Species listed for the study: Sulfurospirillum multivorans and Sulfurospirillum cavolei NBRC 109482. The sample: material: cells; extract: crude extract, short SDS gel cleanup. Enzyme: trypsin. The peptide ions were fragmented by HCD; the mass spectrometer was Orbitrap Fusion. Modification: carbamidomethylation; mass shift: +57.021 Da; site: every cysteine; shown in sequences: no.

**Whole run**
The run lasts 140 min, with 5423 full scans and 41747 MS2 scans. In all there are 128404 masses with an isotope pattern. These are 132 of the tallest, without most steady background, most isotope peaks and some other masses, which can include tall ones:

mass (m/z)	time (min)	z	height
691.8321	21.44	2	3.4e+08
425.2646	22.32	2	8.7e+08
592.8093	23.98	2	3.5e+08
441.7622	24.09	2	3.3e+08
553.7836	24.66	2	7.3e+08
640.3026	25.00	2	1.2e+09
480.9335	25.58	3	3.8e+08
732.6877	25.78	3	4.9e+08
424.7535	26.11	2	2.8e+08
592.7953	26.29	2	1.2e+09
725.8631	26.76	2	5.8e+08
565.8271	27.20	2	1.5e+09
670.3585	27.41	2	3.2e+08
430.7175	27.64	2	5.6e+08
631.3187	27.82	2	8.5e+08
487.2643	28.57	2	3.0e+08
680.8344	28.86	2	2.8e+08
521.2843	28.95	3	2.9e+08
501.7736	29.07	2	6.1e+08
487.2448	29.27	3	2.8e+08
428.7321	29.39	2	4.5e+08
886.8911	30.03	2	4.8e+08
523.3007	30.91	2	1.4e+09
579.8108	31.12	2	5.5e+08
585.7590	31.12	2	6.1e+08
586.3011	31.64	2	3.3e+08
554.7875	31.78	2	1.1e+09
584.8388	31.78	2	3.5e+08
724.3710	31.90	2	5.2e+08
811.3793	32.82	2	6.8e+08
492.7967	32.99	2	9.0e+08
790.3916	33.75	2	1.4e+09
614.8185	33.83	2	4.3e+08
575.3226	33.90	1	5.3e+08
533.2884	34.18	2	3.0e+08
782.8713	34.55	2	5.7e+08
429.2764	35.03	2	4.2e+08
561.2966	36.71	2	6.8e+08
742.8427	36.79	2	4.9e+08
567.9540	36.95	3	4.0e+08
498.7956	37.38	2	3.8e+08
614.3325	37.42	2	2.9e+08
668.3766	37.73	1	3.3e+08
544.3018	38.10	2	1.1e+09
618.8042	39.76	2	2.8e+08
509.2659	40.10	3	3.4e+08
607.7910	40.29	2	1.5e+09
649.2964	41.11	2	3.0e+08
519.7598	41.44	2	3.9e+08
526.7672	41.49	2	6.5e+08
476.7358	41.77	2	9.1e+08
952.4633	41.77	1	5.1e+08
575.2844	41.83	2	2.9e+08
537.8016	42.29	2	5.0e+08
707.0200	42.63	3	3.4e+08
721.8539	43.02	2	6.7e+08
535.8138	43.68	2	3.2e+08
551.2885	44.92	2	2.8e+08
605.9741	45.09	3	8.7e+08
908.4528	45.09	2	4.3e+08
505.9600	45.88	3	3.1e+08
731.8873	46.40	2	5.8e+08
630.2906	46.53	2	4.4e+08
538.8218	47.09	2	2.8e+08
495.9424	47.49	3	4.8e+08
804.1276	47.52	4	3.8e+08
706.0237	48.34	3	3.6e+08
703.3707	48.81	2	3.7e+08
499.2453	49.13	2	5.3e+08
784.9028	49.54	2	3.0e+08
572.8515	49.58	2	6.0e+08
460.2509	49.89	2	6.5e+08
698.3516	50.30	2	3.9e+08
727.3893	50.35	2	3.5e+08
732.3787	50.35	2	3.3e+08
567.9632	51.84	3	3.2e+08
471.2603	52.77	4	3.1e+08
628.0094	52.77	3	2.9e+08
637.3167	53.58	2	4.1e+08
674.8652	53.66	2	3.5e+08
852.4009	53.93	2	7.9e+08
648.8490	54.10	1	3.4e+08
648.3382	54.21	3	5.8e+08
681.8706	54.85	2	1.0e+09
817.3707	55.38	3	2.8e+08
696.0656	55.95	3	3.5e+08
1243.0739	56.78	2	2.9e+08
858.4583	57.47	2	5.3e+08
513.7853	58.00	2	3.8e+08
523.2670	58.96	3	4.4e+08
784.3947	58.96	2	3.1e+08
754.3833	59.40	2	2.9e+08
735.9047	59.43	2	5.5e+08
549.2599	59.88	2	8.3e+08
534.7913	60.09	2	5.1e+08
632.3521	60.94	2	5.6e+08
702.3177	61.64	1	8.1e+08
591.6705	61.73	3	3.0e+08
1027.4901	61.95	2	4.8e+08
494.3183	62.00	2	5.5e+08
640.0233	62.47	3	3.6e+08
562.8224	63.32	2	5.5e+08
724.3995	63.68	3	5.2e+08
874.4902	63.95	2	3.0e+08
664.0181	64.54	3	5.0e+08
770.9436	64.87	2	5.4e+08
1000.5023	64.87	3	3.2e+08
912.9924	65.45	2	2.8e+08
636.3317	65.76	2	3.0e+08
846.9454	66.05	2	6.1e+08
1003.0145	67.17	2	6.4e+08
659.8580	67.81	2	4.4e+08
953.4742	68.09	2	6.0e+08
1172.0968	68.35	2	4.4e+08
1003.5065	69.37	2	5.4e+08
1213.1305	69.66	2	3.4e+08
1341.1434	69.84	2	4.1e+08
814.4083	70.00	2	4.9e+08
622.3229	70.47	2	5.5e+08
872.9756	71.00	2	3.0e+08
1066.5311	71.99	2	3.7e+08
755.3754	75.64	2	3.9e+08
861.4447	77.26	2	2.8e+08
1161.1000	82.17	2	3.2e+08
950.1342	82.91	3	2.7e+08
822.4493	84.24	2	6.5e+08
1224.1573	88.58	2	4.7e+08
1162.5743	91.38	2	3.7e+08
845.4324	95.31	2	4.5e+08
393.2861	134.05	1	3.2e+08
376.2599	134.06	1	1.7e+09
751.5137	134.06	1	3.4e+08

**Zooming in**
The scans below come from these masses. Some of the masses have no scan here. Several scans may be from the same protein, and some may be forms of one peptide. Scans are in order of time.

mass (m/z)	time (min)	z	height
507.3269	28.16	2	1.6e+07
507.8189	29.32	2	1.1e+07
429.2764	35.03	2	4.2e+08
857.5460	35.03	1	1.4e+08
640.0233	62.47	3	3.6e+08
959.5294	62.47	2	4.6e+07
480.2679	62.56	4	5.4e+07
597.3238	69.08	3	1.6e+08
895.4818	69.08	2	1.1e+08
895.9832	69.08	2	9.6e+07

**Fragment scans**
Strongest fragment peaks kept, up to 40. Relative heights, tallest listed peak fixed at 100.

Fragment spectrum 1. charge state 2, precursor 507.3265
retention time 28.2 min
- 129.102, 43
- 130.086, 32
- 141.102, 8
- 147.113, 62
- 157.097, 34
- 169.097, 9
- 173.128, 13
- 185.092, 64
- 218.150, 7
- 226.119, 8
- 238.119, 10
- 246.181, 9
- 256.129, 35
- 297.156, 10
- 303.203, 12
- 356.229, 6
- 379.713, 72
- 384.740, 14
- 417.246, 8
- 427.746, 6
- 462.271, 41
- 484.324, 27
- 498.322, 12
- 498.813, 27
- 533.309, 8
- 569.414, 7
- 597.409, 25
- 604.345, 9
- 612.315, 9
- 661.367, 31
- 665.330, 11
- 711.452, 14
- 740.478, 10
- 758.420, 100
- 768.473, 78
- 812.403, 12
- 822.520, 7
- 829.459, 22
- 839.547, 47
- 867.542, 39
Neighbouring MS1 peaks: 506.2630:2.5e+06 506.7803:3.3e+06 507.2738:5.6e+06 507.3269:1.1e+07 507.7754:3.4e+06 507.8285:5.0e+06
First choice: RTLIINGVK, 0.99
Protein: Aldehyde oxidoreductase (SMUL_2101, A0AA86AMD8)
Peak annotations:
- 129.102, 43 "y1-H2O"
- 130.086, 32 "y1-NH3"
- 141.102, 8 "?"
- 147.113, 62 "y1"
- 157.097, 34 "int(GV)"
- 169.097, 9 "?"
- 173.128, 13 "?"
- 185.092, 64 "?"
- 218.150, 7 "?"
- 226.119, 8 "?"
- 238.119, 10 "?"
- 246.181, 9 "y2"
- 256.129, 35 "?"
- 297.156, 10 "?"
- 303.203, 12 "y3"
- 356.229, 6 "b6 2+"
- 379.713, 72 "?"
- 384.740, 14 "b7 2+"
- 417.246, 8 "y4"
- 427.746, 6 "?"
- 462.271, 41 "?"
- 484.324, 27 "b4"
- 498.322, 12 "parent-H2O 2+"
- 498.813, 27 "parent-NH3 2+"
- 533.309, 8 "?"
- 569.414, 7 "a5"
- 597.409, 25 "b5"
- 604.345, 9 "?"
- 612.315, 9 "?"
- 661.367, 31 "?"
- 665.330, 11 "?"
- 711.452, 14 "b6"
- 740.478, 10 "a7"
- 758.420, 100 "?"
- 768.473, 78 "b7"
- 812.403, 12 "?"
- 822.520, 7 "?"
- 829.459, 22 "?"
- 839.547, 47 "a8"
- 867.542, 39 "b8"

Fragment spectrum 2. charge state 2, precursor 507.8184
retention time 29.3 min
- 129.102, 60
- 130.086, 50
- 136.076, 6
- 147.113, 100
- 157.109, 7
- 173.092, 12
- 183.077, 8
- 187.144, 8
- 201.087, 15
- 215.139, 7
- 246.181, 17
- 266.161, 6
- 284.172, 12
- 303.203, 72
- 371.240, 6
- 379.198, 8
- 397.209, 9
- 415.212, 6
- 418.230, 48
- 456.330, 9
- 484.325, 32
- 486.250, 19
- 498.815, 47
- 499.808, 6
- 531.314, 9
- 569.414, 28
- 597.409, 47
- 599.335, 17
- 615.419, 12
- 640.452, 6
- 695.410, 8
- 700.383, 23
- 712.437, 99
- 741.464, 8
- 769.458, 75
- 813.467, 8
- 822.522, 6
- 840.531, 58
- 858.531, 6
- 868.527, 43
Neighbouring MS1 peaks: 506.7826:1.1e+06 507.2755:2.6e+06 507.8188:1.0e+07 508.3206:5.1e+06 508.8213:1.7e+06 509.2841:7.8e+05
Compared with scan 1, this peptide measures about 0.98 Da heavier. The peaks in common include scan 1's b4, b5, y1, y2 and y3. Moved by the same mass: scan 1's b6 to 712.44, b7 to 769.46, b8 to 868.53, y4 to 418.23.
First choice: RTLIIN[Deamidated]GVK, 0.99
Protein: Aldehyde oxidoreductase (SMUL_2101, A0AA86AMD8)
Peak annotations:
- 129.102, 60 "y1-H2O"
- 130.086, 50 "y1-NH3"
- 136.076, 6 "?"
- 147.113, 100 "y1"
- 157.109, 7 "?"
- 173.092, 12 "?"
- 183.077, 8 "?"
- 187.144, 8 "int(TL-CO)"
- 201.087, 15 "?"
- 215.139, 7 "int(TL)"
- 246.181, 17 "y2"
- 266.161, 6 "y5 2+"
- 284.172, 12 "?"
- 303.203, 72 "y3"
- 371.240, 6 "b3"
- 379.198, 8 "?"
- 397.209, 9 "?"
- 415.212, 6 "?"
- 418.230, 48 "y4"
- 456.330, 9 "a4"
- 484.325, 32 "b4"
- 486.250, 19 "?"
- 498.815, 47 "parent-H2O 2+"
- 499.808, 6 "?"
- 531.314, 9 "y5"
- 569.414, 28 "a5"
- 597.409, 47 "b5"
- 599.335, 17 "?"
- 615.419, 12 "?"
- 640.452, 6 "?"
- 695.410, 8 "b6-NH3"
- 700.383, 23 "?"
- 712.437, 99 "b6"
- 741.464, 8 "a7"
- 769.458, 75 "b7"
- 813.467, 8 "?"
- 822.522, 6 "?"
- 840.531, 58 "a8"
- 858.531, 6 "y8"
- 868.527, 43 "b8"

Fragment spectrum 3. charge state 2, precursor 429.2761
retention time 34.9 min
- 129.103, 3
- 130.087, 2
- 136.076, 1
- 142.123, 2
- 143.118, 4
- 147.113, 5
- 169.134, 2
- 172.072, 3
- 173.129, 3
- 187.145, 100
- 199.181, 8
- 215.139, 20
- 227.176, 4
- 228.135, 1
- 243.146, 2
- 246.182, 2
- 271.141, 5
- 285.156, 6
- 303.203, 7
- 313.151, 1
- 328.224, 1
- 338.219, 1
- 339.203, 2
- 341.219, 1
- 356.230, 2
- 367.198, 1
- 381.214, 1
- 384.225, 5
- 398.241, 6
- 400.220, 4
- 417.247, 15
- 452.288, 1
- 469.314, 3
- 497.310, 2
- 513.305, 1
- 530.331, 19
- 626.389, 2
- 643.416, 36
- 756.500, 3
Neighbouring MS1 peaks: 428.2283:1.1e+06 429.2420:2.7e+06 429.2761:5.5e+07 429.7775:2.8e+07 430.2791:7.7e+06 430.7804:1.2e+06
Compared with scan 1, the neutral mass is about 156.10 Da lighter. Shared peaks include that scan's y1, y2, y3 and y4. Shifted by that mass: scan 1's b4 to 328.22 (b3 here).
First choice: TLIINGVK, 0.99
Protein: Aldehyde oxidoreductase (SMUL_2101, A0AA86AMD8)
Peak annotations:
- 129.103, 3 "y1-H2O"
- 130.087, 2 "y1-NH3"
- 136.076, 1 "?"
- 142.123, 2 "?"
- 143.118, 4 "?"
- 147.113, 5 "y1"
- 169.134, 2 "?"
- 172.072, 3 "int(NG)"
- 173.129, 3 "?"
- 187.145, 100 "a2"
- 199.181, 8 "int(LI-CO)"
- 215.139, 20 "b2"
- 227.176, 4 "int(LI)"
- 228.135, 1 "int(IN)"
- 243.146, 2 "?"
- 246.182, 2 "y2"
- 271.141, 5 "int(NGV)"
- 285.156, 6 "int(ING)"
- 303.203, 7 "y3"
- 313.151, 1 "?"
- 328.224, 1 "b3"
- 338.219, 1 "?"
- 339.203, 2 "?"
- 341.219, 1 "int(IIN)"
- 356.230, 2 "?"
- 367.198, 1 "?"
- 381.214, 1 "?"
- 384.225, 5 "int(INGV)"
- 398.241, 6 "int(IING)"
- 400.220, 4 "y4-NH3"
- 417.247, 15 "y4"
- 452.288, 1 "?"
- 469.314, 3 "?"
- 497.310, 2 "?"
- 513.305, 1 "y5-NH3"
- 530.331, 19 "y5"
- 626.389, 2 "y6-NH3"
- 643.416, 36 "y6"
- 756.500, 3 "y7"

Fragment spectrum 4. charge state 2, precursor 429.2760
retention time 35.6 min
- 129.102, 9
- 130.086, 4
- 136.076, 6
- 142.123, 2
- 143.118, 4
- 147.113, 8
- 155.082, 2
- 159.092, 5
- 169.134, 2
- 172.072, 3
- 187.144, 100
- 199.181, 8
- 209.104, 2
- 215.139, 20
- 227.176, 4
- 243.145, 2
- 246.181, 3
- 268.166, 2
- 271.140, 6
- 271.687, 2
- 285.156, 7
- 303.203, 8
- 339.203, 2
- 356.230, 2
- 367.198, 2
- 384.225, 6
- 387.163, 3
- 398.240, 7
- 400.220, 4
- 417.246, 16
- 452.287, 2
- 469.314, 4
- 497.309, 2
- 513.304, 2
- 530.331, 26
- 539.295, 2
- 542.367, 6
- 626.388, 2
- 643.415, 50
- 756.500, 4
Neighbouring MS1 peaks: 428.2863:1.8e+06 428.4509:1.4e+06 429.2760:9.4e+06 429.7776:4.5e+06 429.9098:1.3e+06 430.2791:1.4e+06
The same precursor as scan 3. Shared peaks include that scan's b2, y1, y2, y3, y4, y5, y6 and y7.
First choice: TLIINGVK, 0.99
Protein: Aldehyde oxidoreductase (SMUL_2101, A0AA86AMD8)
Peak annotations:
- 129.102, 9 "y1-H2O"
- 130.086, 4 "y1-NH3"
- 136.076, 6 "?"
- 142.123, 2 "?"
- 143.118, 4 "?"
- 147.113, 8 "y1"
- 155.082, 2 "?"
- 159.092, 5 "?"
- 169.134, 2 "?"
- 172.072, 3 "int(NG)"
- 187.144, 100 "a2"
- 199.181, 8 "int(LI-CO)"
- 209.104, 2 "?"
- 215.139, 20 "b2"
- 227.176, 4 "int(LI)"
- 243.145, 2 "?"
- 246.181, 3 "y2"
- 268.166, 2 "?"
- 271.140, 6 "int(NGV)"
- 271.687, 2 "?"
- 285.156, 7 "int(ING)"
- 303.203, 8 "y3"
- 339.203, 2 "?"
- 356.230, 2 "?"
- 367.198, 2 "?"
- 384.225, 6 "int(INGV)"
- 387.163, 3 "?"
- 398.240, 7 "int(IING)"
- 400.220, 4 "y4-NH3"
- 417.246, 16 "y4"
- 452.287, 2 "?"
- 469.314, 4 "?"
- 497.309, 2 "?"
- 513.304, 2 "y5-NH3"
- 530.331, 26 "y5"
- 539.295, 2 "?"
- 542.367, 6 "?"
- 626.388, 2 "y6-NH3"
- 643.415, 50 "y6"
- 756.500, 4 "y7"

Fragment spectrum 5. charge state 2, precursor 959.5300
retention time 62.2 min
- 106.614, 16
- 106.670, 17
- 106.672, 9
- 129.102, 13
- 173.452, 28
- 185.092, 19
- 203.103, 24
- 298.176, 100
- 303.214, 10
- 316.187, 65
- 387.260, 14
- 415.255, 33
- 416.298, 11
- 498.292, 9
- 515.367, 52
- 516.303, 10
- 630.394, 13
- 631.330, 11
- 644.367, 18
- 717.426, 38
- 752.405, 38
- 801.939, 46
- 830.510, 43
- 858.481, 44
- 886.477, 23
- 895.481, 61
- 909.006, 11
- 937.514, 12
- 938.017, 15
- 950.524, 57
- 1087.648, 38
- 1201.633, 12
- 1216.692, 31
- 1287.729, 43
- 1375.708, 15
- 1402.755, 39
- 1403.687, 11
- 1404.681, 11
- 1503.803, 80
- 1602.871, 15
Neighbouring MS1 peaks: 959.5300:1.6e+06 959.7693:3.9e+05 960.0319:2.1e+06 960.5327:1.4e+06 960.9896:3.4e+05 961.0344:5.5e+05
First choice: TTLVTDAEEKLSDVLRK, 0.99
Protein: Aldehyde oxidoreductase (SMUL_2101, A0AA86AMD8)
Peak annotations:
- 106.614, 16 "?"
- 106.670, 17 "?"
- 106.672, 9 "?"
- 129.102, 13 "y1-H2O"
- 173.452, 28 "?"
- 185.092, 19 "b2-H2O"
- 203.103, 24 "b2"
- 298.176, 100 "b3-H2O"
- 303.214, 10 "y2"
- 316.187, 65 "b3"
- 387.260, 14 "a4"
- 415.255, 33 "b4"
- 416.298, 11 "y3"
- 498.292, 9 "b5-H2O"
- 515.367, 52 "y4"
- 516.303, 10 "b5"
- 630.394, 13 "y5"
- 631.330, 11 "b6"
- 644.367, 18 "y11 2+"
- 717.426, 38 "y6"
- 752.405, 38 "y13 2+"
- 801.939, 46 "y14 2+"
- 830.510, 43 "y7"
- 858.481, 44 "y15 2+"
- 886.477, 23 "b16 2+"
- 895.481, 61 "?"
- 909.006, 11 "y16 2+"
- 937.514, 12 "?"
- 938.017, 15 "?"
- 950.524, 57 "parent-H2O 2+"
- 1087.648, 38 "y9"
- 1201.633, 12 "b11"
- 1216.692, 31 "y10"
- 1287.729, 43 "y11"
- 1375.708, 15 "?"
- 1402.755, 39 "y12"
- 1403.687, 11 "b13"
- 1404.681, 11 "b13 M+1"
- 1503.803, 80 "y13"
- 1602.871, 15 "y14"

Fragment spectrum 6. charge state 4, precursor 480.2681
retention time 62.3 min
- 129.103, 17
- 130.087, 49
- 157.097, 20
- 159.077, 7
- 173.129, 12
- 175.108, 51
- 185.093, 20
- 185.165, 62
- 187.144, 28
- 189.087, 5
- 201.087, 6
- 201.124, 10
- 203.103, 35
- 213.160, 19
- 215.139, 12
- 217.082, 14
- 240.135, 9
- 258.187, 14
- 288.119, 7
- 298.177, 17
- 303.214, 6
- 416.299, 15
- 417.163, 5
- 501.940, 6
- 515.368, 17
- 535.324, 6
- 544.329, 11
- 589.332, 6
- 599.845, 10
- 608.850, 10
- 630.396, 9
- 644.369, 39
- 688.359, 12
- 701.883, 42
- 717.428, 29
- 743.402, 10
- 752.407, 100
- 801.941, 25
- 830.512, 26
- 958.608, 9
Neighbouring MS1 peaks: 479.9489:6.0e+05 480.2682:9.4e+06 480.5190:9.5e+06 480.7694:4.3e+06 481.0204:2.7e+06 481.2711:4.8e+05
Same neutral mass as scan 5, at another charge and at about the same time. Recurring here: that scan's y3, y4, y5, y6, y7, y11 2+, y13 2+ and y14 2+.
First choice: TTLVTDAEEKLSDVLRK, 0.99
Protein: Aldehyde oxidoreductase (SMUL_2101, A0AA86AMD8)
Peak annotations:
- 129.103, 17 "y1-H2O"
- 130.087, 49 "y1-NH3"
- 157.097, 20 "?"
- 159.077, 7 "?"
- 173.129, 12 "int(VT-CO)"
- 175.108, 51 "a2"
- 185.093, 20 "b2-H2O"
- 185.165, 62 "int(LV-CO)"
- 187.144, 28 "int(TL-CO)"
- 189.087, 5 "int(TD-CO)"
- 201.087, 6 "int(AE)"
- 201.124, 10 "int(VT)"
- 203.103, 35 "b2"
- 213.160, 19 "int(LV)"
- 215.139, 12 "int(TL)"
- 217.082, 14 "int(TD)"
- 240.135, 9 "?"
- 258.187, 14 "y4 2+"
- 288.119, 7 "int(TDA)"
- 298.177, 17 "b3-H2O"
- 303.214, 6 "y2"
- 416.299, 15 "y3"
- 417.163, 5 "int(TDAE)"
- 501.940, 6 "y13 3+"
- 515.368, 17 "y4"
- 535.324, 6 "y9-H2O 2+"
- 544.329, 11 "y9 2+"
- 589.332, 6 "?"
- 599.845, 10 "y10-H2O 2+"
- 608.850, 10 "y10 2+"
- 630.396, 9 "y5"
- 644.369, 39 "y11 2+"
- 688.359, 12 "?"
- 701.883, 42 "y12 2+"
- 717.428, 29 "y6"
- 743.402, 10 "y13-H2O 2+"
- 752.407, 100 "y13 2+"
- 801.941, 25 "y14 2+"
- 830.512, 26 "y7"
- 958.608, 9 "y8"

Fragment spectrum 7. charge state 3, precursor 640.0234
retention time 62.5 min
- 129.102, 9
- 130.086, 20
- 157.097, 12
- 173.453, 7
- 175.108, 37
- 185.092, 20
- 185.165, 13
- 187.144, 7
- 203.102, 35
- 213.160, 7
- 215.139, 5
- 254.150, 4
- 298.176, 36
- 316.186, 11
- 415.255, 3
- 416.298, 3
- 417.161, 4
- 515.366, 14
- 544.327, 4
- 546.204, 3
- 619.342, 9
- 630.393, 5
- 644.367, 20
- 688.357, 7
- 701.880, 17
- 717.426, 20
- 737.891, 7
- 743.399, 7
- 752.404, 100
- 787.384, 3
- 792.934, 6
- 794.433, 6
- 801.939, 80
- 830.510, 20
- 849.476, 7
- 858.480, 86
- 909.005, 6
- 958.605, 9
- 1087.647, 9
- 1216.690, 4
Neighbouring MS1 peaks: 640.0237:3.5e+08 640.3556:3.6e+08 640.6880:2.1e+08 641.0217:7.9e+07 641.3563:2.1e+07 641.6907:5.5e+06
The same neutral mass as scan 5, at another charge and at about the same time. Recurring here: that scan's y7, y9, y10, y11 2+, y13 2+, y14 2+, y15 2+ and y16 2+.
First choice: TTLVTDAEEKLSDVLRK, 0.99
Protein: Aldehyde oxidoreductase (SMUL_2101, A0AA86AMD8)
Peak annotations:
- 129.102, 9 "y1-H2O"
- 130.086, 20 "y1-NH3"
- 157.097, 12 "?"
- 173.453, 7 "?"
- 175.108, 37 "a2"
- 185.092, 20 "b2-H2O"
- 185.165, 13 "int(LV-CO)"
- 187.144, 7 "int(TL-CO)"
- 203.102, 35 "b2"
- 213.160, 7 "int(LV)"
- 215.139, 5 "int(TL)"
- 254.150, 4 "?"
- 298.176, 36 "b3-H2O"
- 316.186, 11 "b3"
- 415.255, 3 "b4"
- 416.298, 3 "y3"
- 417.161, 4 "int(TDAE)"
- 515.366, 14 "y4"
- 544.327, 4 "y9 2+"
- 546.204, 3 "?"
- 619.342, 9 "?"
- 630.393, 5 "y5"
- 644.367, 20 "y11 2+"
- 688.357, 7 "?"
- 701.880, 17 "y12 2+"
- 717.426, 20 "y6"
- 737.891, 7 "?"
- 743.399, 7 "y13-H2O 2+"
- 752.404, 100 "y13 2+"
- 787.384, 3 "?"
- 792.934, 6 "y14-H2O 2+"
- 794.433, 6 "?"
- 801.939, 80 "y14 2+"
- 830.510, 20 "y7"
- 849.476, 7 "y15-H2O 2+"
- 858.480, 86 "y15 2+"
- 909.005, 6 "y16 2+"
- 958.605, 9 "y8"
- 1087.647, 9 "y9"
- 1216.690, 4 "y10"

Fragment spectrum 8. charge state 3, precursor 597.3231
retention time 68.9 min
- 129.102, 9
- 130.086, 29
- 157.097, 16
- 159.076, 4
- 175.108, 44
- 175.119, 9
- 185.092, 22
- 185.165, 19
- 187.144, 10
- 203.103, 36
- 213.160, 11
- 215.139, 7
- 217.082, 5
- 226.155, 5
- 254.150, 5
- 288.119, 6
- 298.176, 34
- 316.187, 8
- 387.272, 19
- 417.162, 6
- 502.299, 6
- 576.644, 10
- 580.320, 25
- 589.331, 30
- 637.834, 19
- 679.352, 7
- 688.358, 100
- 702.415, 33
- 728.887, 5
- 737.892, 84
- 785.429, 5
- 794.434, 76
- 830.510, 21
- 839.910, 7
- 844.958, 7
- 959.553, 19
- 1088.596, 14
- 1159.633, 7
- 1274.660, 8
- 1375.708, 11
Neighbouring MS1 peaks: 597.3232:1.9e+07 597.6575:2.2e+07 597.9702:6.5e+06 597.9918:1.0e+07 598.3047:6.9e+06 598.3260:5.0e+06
Relative to scan 6, this peptide measures about 128.10 Da lighter. The peaks in common include scan 6's b2. Shifted by that mass: that scan's y2 to 175.12 (y1 here), y4 to 387.27 (y3 here), y5 to 502.30 (y4 here), y6 to 589.33 (y5 here), y7 to 702.42 (y6 here).
First choice: TTLVTDAEEKLSDVLR, 0.99
Protein: Aldehyde oxidoreductase (SMUL_2101, A0AA86AMD8)
Peak annotations:
- 129.102, 9 "?"
- 130.086, 29 "?"
- 157.097, 16 "?"
- 159.076, 4 "?"
- 175.108, 44 "a2"
- 175.119, 9 "y1"
- 185.092, 22 "b2-H2O"
- 185.165, 19 "int(LV-CO)"
- 187.144, 10 "int(TL-CO)"
- 203.103, 36 "b2"
- 213.160, 11 "int(LV)"
- 215.139, 7 "int(TL)"
- 217.082, 5 "int(TD)"
- 226.155, 5 "?"
- 254.150, 5 "?"
- 288.119, 6 "int(TDA)"
- 298.176, 34 "b3-H2O"
- 316.187, 8 "b3"
- 387.272, 19 "y3"
- 417.162, 6 "int(TDAE)"
- 502.299, 6 "y4"
- 576.644, 10 "?"
- 580.320, 25 "y10 2+"
- 589.331, 30 "y5"
- 637.834, 19 "y11 2+"
- 679.352, 7 "y12-H2O 2+"
- 688.358, 100 "y12 2+"
- 702.415, 33 "y6"
- 728.887, 5 "y13-H2O 2+"
- 737.892, 84 "y13 2+"
- 785.429, 5 "y14-H2O 2+"
- 794.434, 76 "y14 2+"
- 830.510, 21 "y7"
- 839.910, 7 "?"
- 844.958, 7 "y15 2+"
- 959.553, 19 "y8"
- 1088.596, 14 "y9"
- 1159.633, 7 "y10"
- 1274.660, 8 "y11"
- 1375.708, 11 "y12"

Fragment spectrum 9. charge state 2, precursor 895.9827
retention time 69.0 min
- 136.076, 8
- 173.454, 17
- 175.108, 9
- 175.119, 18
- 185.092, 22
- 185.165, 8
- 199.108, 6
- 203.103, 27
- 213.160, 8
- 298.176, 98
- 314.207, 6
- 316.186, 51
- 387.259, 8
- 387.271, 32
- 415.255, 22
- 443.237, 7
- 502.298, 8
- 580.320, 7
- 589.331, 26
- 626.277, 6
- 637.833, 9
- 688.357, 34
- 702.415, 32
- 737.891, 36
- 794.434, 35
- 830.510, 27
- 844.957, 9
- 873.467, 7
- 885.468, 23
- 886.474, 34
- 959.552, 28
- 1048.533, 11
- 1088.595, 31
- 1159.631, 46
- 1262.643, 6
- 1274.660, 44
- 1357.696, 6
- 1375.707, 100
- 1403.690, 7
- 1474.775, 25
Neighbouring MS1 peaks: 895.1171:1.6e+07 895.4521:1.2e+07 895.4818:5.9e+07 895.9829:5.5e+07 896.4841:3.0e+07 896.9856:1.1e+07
First choice: TTLVTDAEEKLSDVLR with an M+1 precursor, 0.99
Protein: Aldehyde oxidoreductase (SMUL_2101, A0AA86AMD8)
Peak annotations:
- 136.076, 8 "?"
- 173.454, 17 "?"
- 175.108, 9 "a2"
- 175.119, 18 "y1"
- 185.092, 22 "b2-H2O"
- 185.165, 8 "int(LV-CO)"
- 199.108, 6 "?"
- 203.103, 27 "b2"
- 213.160, 8 "int(LV)"
- 298.176, 98 "b3-H2O"
- 314.207, 6 "int(TLV)"
- 316.186, 51 "b3"
- 387.259, 8 "a4"
- 387.271, 32 "y3"
- 415.255, 22 "b4"
- 443.237, 7 "?"
- 502.298, 8 "y4"
- 580.320, 7 "y10 2+"
- 589.331, 26 "y5"
- 626.277, 6 "?"
- 637.833, 9 "y11 2+"
- 688.357, 34 "y12 2+"
- 702.415, 32 "y6"
- 737.891, 36 "y13 2+"
- 794.434, 35 "y14 2+"
- 830.510, 27 "y7"
- 844.957, 9 "y15 2+"
- 873.467, 7 "?"
- 885.468, 23 "?"
- 886.474, 34 "parent-H2O 2+"
- 959.552, 28 "y8"
- 1048.533, 11 "?"
- 1088.595, 31 "y9"
- 1159.631, 46 "y10"
- 1262.643, 6 "?"
- 1274.660, 44 "y11"
- 1357.696, 6 "y12-H2O"
- 1375.707, 100 "y12"
- 1403.690, 7 "b13"
- 1474.775, 25 "y13"

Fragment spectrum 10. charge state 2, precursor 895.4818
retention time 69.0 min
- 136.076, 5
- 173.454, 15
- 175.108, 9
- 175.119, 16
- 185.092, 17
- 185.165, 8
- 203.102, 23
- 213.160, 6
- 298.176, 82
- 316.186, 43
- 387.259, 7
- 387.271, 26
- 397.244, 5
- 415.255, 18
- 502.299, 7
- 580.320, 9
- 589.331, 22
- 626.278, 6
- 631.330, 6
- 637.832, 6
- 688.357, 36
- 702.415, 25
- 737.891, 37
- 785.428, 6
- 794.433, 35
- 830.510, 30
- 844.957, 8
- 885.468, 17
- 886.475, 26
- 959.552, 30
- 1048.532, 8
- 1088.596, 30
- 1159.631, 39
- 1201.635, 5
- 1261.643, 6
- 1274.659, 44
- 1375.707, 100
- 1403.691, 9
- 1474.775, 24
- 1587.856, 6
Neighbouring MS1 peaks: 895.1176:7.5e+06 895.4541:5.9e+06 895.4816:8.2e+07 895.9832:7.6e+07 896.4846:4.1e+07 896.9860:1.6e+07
Same neutral mass as scan 8, in a different charge state and at about the same time. The peaks in common include that scan's y10 2+, y11, y11 2+, y12, y12 2+, y13 2+, y14 2+ and y15 2+.
First choice: TTLVTDAEEKLSDVLR, 0.99
Protein: Aldehyde oxidoreductase (SMUL_2101, A0AA86AMD8)
Peak annotations:
- 136.076, 5 "?"
- 173.454, 15 "?"
- 175.108, 9 "a2"
- 175.119, 16 "y1"
- 185.092, 17 "b2-H2O"
- 185.165, 8 "int(LV-CO)"
- 203.102, 23 "b2"
- 213.160, 6 "int(LV)"
- 298.176, 82 "b3-H2O"
- 316.186, 43 "b3"
- 387.259, 7 "a4"
- 387.271, 26 "y3"
- 397.244, 5 "b4-H2O"
- 415.255, 18 "b4"
- 502.299, 7 "y4"
- 580.320, 9 "y10 2+"
- 589.331, 22 "y5"
- 626.278, 6 "?"
- 631.330, 6 "b6"
- 637.832, 6 "y11 2+"
- 688.357, 36 "y12 2+"
- 702.415, 25 "y6"
- 737.891, 37 "y13 2+"
- 785.428, 6 "y14-H2O 2+"
- 794.433, 35 "y14 2+"
- 830.510, 30 "y7"
- 844.957, 8 "y15 2+"
- 885.468, 17 "?"
- 886.475, 26 "parent-H2O 2+"
- 959.552, 30 "y8"
- 1048.532, 8 "?"
- 1088.596, 30 "y9"
- 1159.631, 39 "y10"
- 1201.635, 5 "b11"
- 1261.643, 6 "?"
- 1274.659, 44 "y11"
- 1375.707, 100 "y12"
- 1403.691, 9 "b13"
- 1474.775, 24 "y13"
- 1587.856, 6 "y14"

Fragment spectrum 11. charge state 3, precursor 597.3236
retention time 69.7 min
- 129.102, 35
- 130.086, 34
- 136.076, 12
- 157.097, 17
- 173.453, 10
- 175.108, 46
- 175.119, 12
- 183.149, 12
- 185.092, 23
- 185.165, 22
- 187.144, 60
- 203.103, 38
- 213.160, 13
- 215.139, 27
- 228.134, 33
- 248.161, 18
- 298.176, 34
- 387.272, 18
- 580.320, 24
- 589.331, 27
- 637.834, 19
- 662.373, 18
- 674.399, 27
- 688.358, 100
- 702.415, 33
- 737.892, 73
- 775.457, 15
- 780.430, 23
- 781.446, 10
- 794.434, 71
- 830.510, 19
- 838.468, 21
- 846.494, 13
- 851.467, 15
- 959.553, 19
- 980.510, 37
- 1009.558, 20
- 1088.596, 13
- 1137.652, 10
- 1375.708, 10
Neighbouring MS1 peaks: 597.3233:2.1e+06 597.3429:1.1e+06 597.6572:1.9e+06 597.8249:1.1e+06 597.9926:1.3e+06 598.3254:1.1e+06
Same neutral mass as scan 10, at another charge. The peaks in common include scan 10's y8, y9, y10 2+, y11 2+, y12, y12 2+, y13 2+ and y14 2+.
First choice: TTLVTDAEEKLSDVLR, 0.99
Protein: Aldehyde oxidoreductase (SMUL_2101, A0AA86AMD8)
Peak annotations:
- 129.102, 35 "?"
- 130.086, 34 "?"
- 136.076, 12 "?"
- 157.097, 17 "?"
- 173.453, 10 "?"
- 175.108, 46 "a2"
- 175.119, 12 "y1"
- 183.149, 12 "?"
- 185.092, 23 "b2-H2O"
- 185.165, 22 "int(LV-CO)"
- 187.144, 60 "int(TL-CO)"
- 203.103, 38 "b2"
- 213.160, 13 "int(LV)"
- 215.139, 27 "int(TL)"
- 228.134, 33 "?"
- 248.161, 18 "?"
- 298.176, 34 "b3-H2O"
- 387.272, 18 "y3"
- 580.320, 24 "y10 2+"
- 589.331, 27 "y5"
- 637.834, 19 "y11 2+"
- 662.373, 18 "?"
- 674.399, 27 "?"
- 688.358, 100 "y12 2+"
- 702.415, 33 "y6"
- 737.892, 73 "y13 2+"
- 775.457, 15 "?"
- 780.430, 23 "?"
- 781.446, 10 "?"
- 794.434, 71 "y14 2+"
- 830.510, 19 "y7"
- 838.468, 21 "?"
- 846.494, 13 "?"
- 851.467, 15 "?"
- 959.553, 19 "y8"
- 980.510, 37 "?"
- 1009.558, 20 "?"
- 1088.596, 13 "y9"
- 1137.652, 10 "?"
- 1375.708, 10 "y12"

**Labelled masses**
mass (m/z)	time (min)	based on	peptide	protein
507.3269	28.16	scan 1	RTLIINGVK	Aldehyde oxidoreductase (A0AA86AMD8)
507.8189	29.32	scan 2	RTLIIN[Deamidated]GVK	Aldehyde oxidoreductase (A0AA86AMD8)
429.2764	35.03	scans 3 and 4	TLIINGVK	Aldehyde oxidoreductase (A0AA86AMD8)
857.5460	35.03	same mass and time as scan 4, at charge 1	TLIINGVK	Aldehyde oxidoreductase (A0AA86AMD8)
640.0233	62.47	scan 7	TTLVTDAEEKLSDVLRK	Aldehyde oxidoreductase (A0AA86AMD8)
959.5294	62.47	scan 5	TTLVTDAEEKLSDVLRK	Aldehyde oxidoreductase (A0AA86AMD8)
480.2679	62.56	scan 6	TTLVTDAEEKLSDVLRK	Aldehyde oxidoreductase (A0AA86AMD8)
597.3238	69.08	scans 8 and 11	TTLVTDAEEKLSDVLR	Aldehyde oxidoreductase (A0AA86AMD8)
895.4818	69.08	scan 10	TTLVTDAEEKLSDVLR	Aldehyde oxidoreductase (A0AA86AMD8)
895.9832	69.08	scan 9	TTLVTDAEEKLSDVLR with an M+1 precursor	Aldehyde oxidoreductase (A0AA86AMD8)

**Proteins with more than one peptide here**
- Scans 1, 2, 3, 4, 5, 6, 7, 8, 9, 10 and 11: 4 peptides of Aldehyde oxidoreductase (SMUL_2101, A0AA86AMD8). These scans cover residues 4-29 of its 906 residues.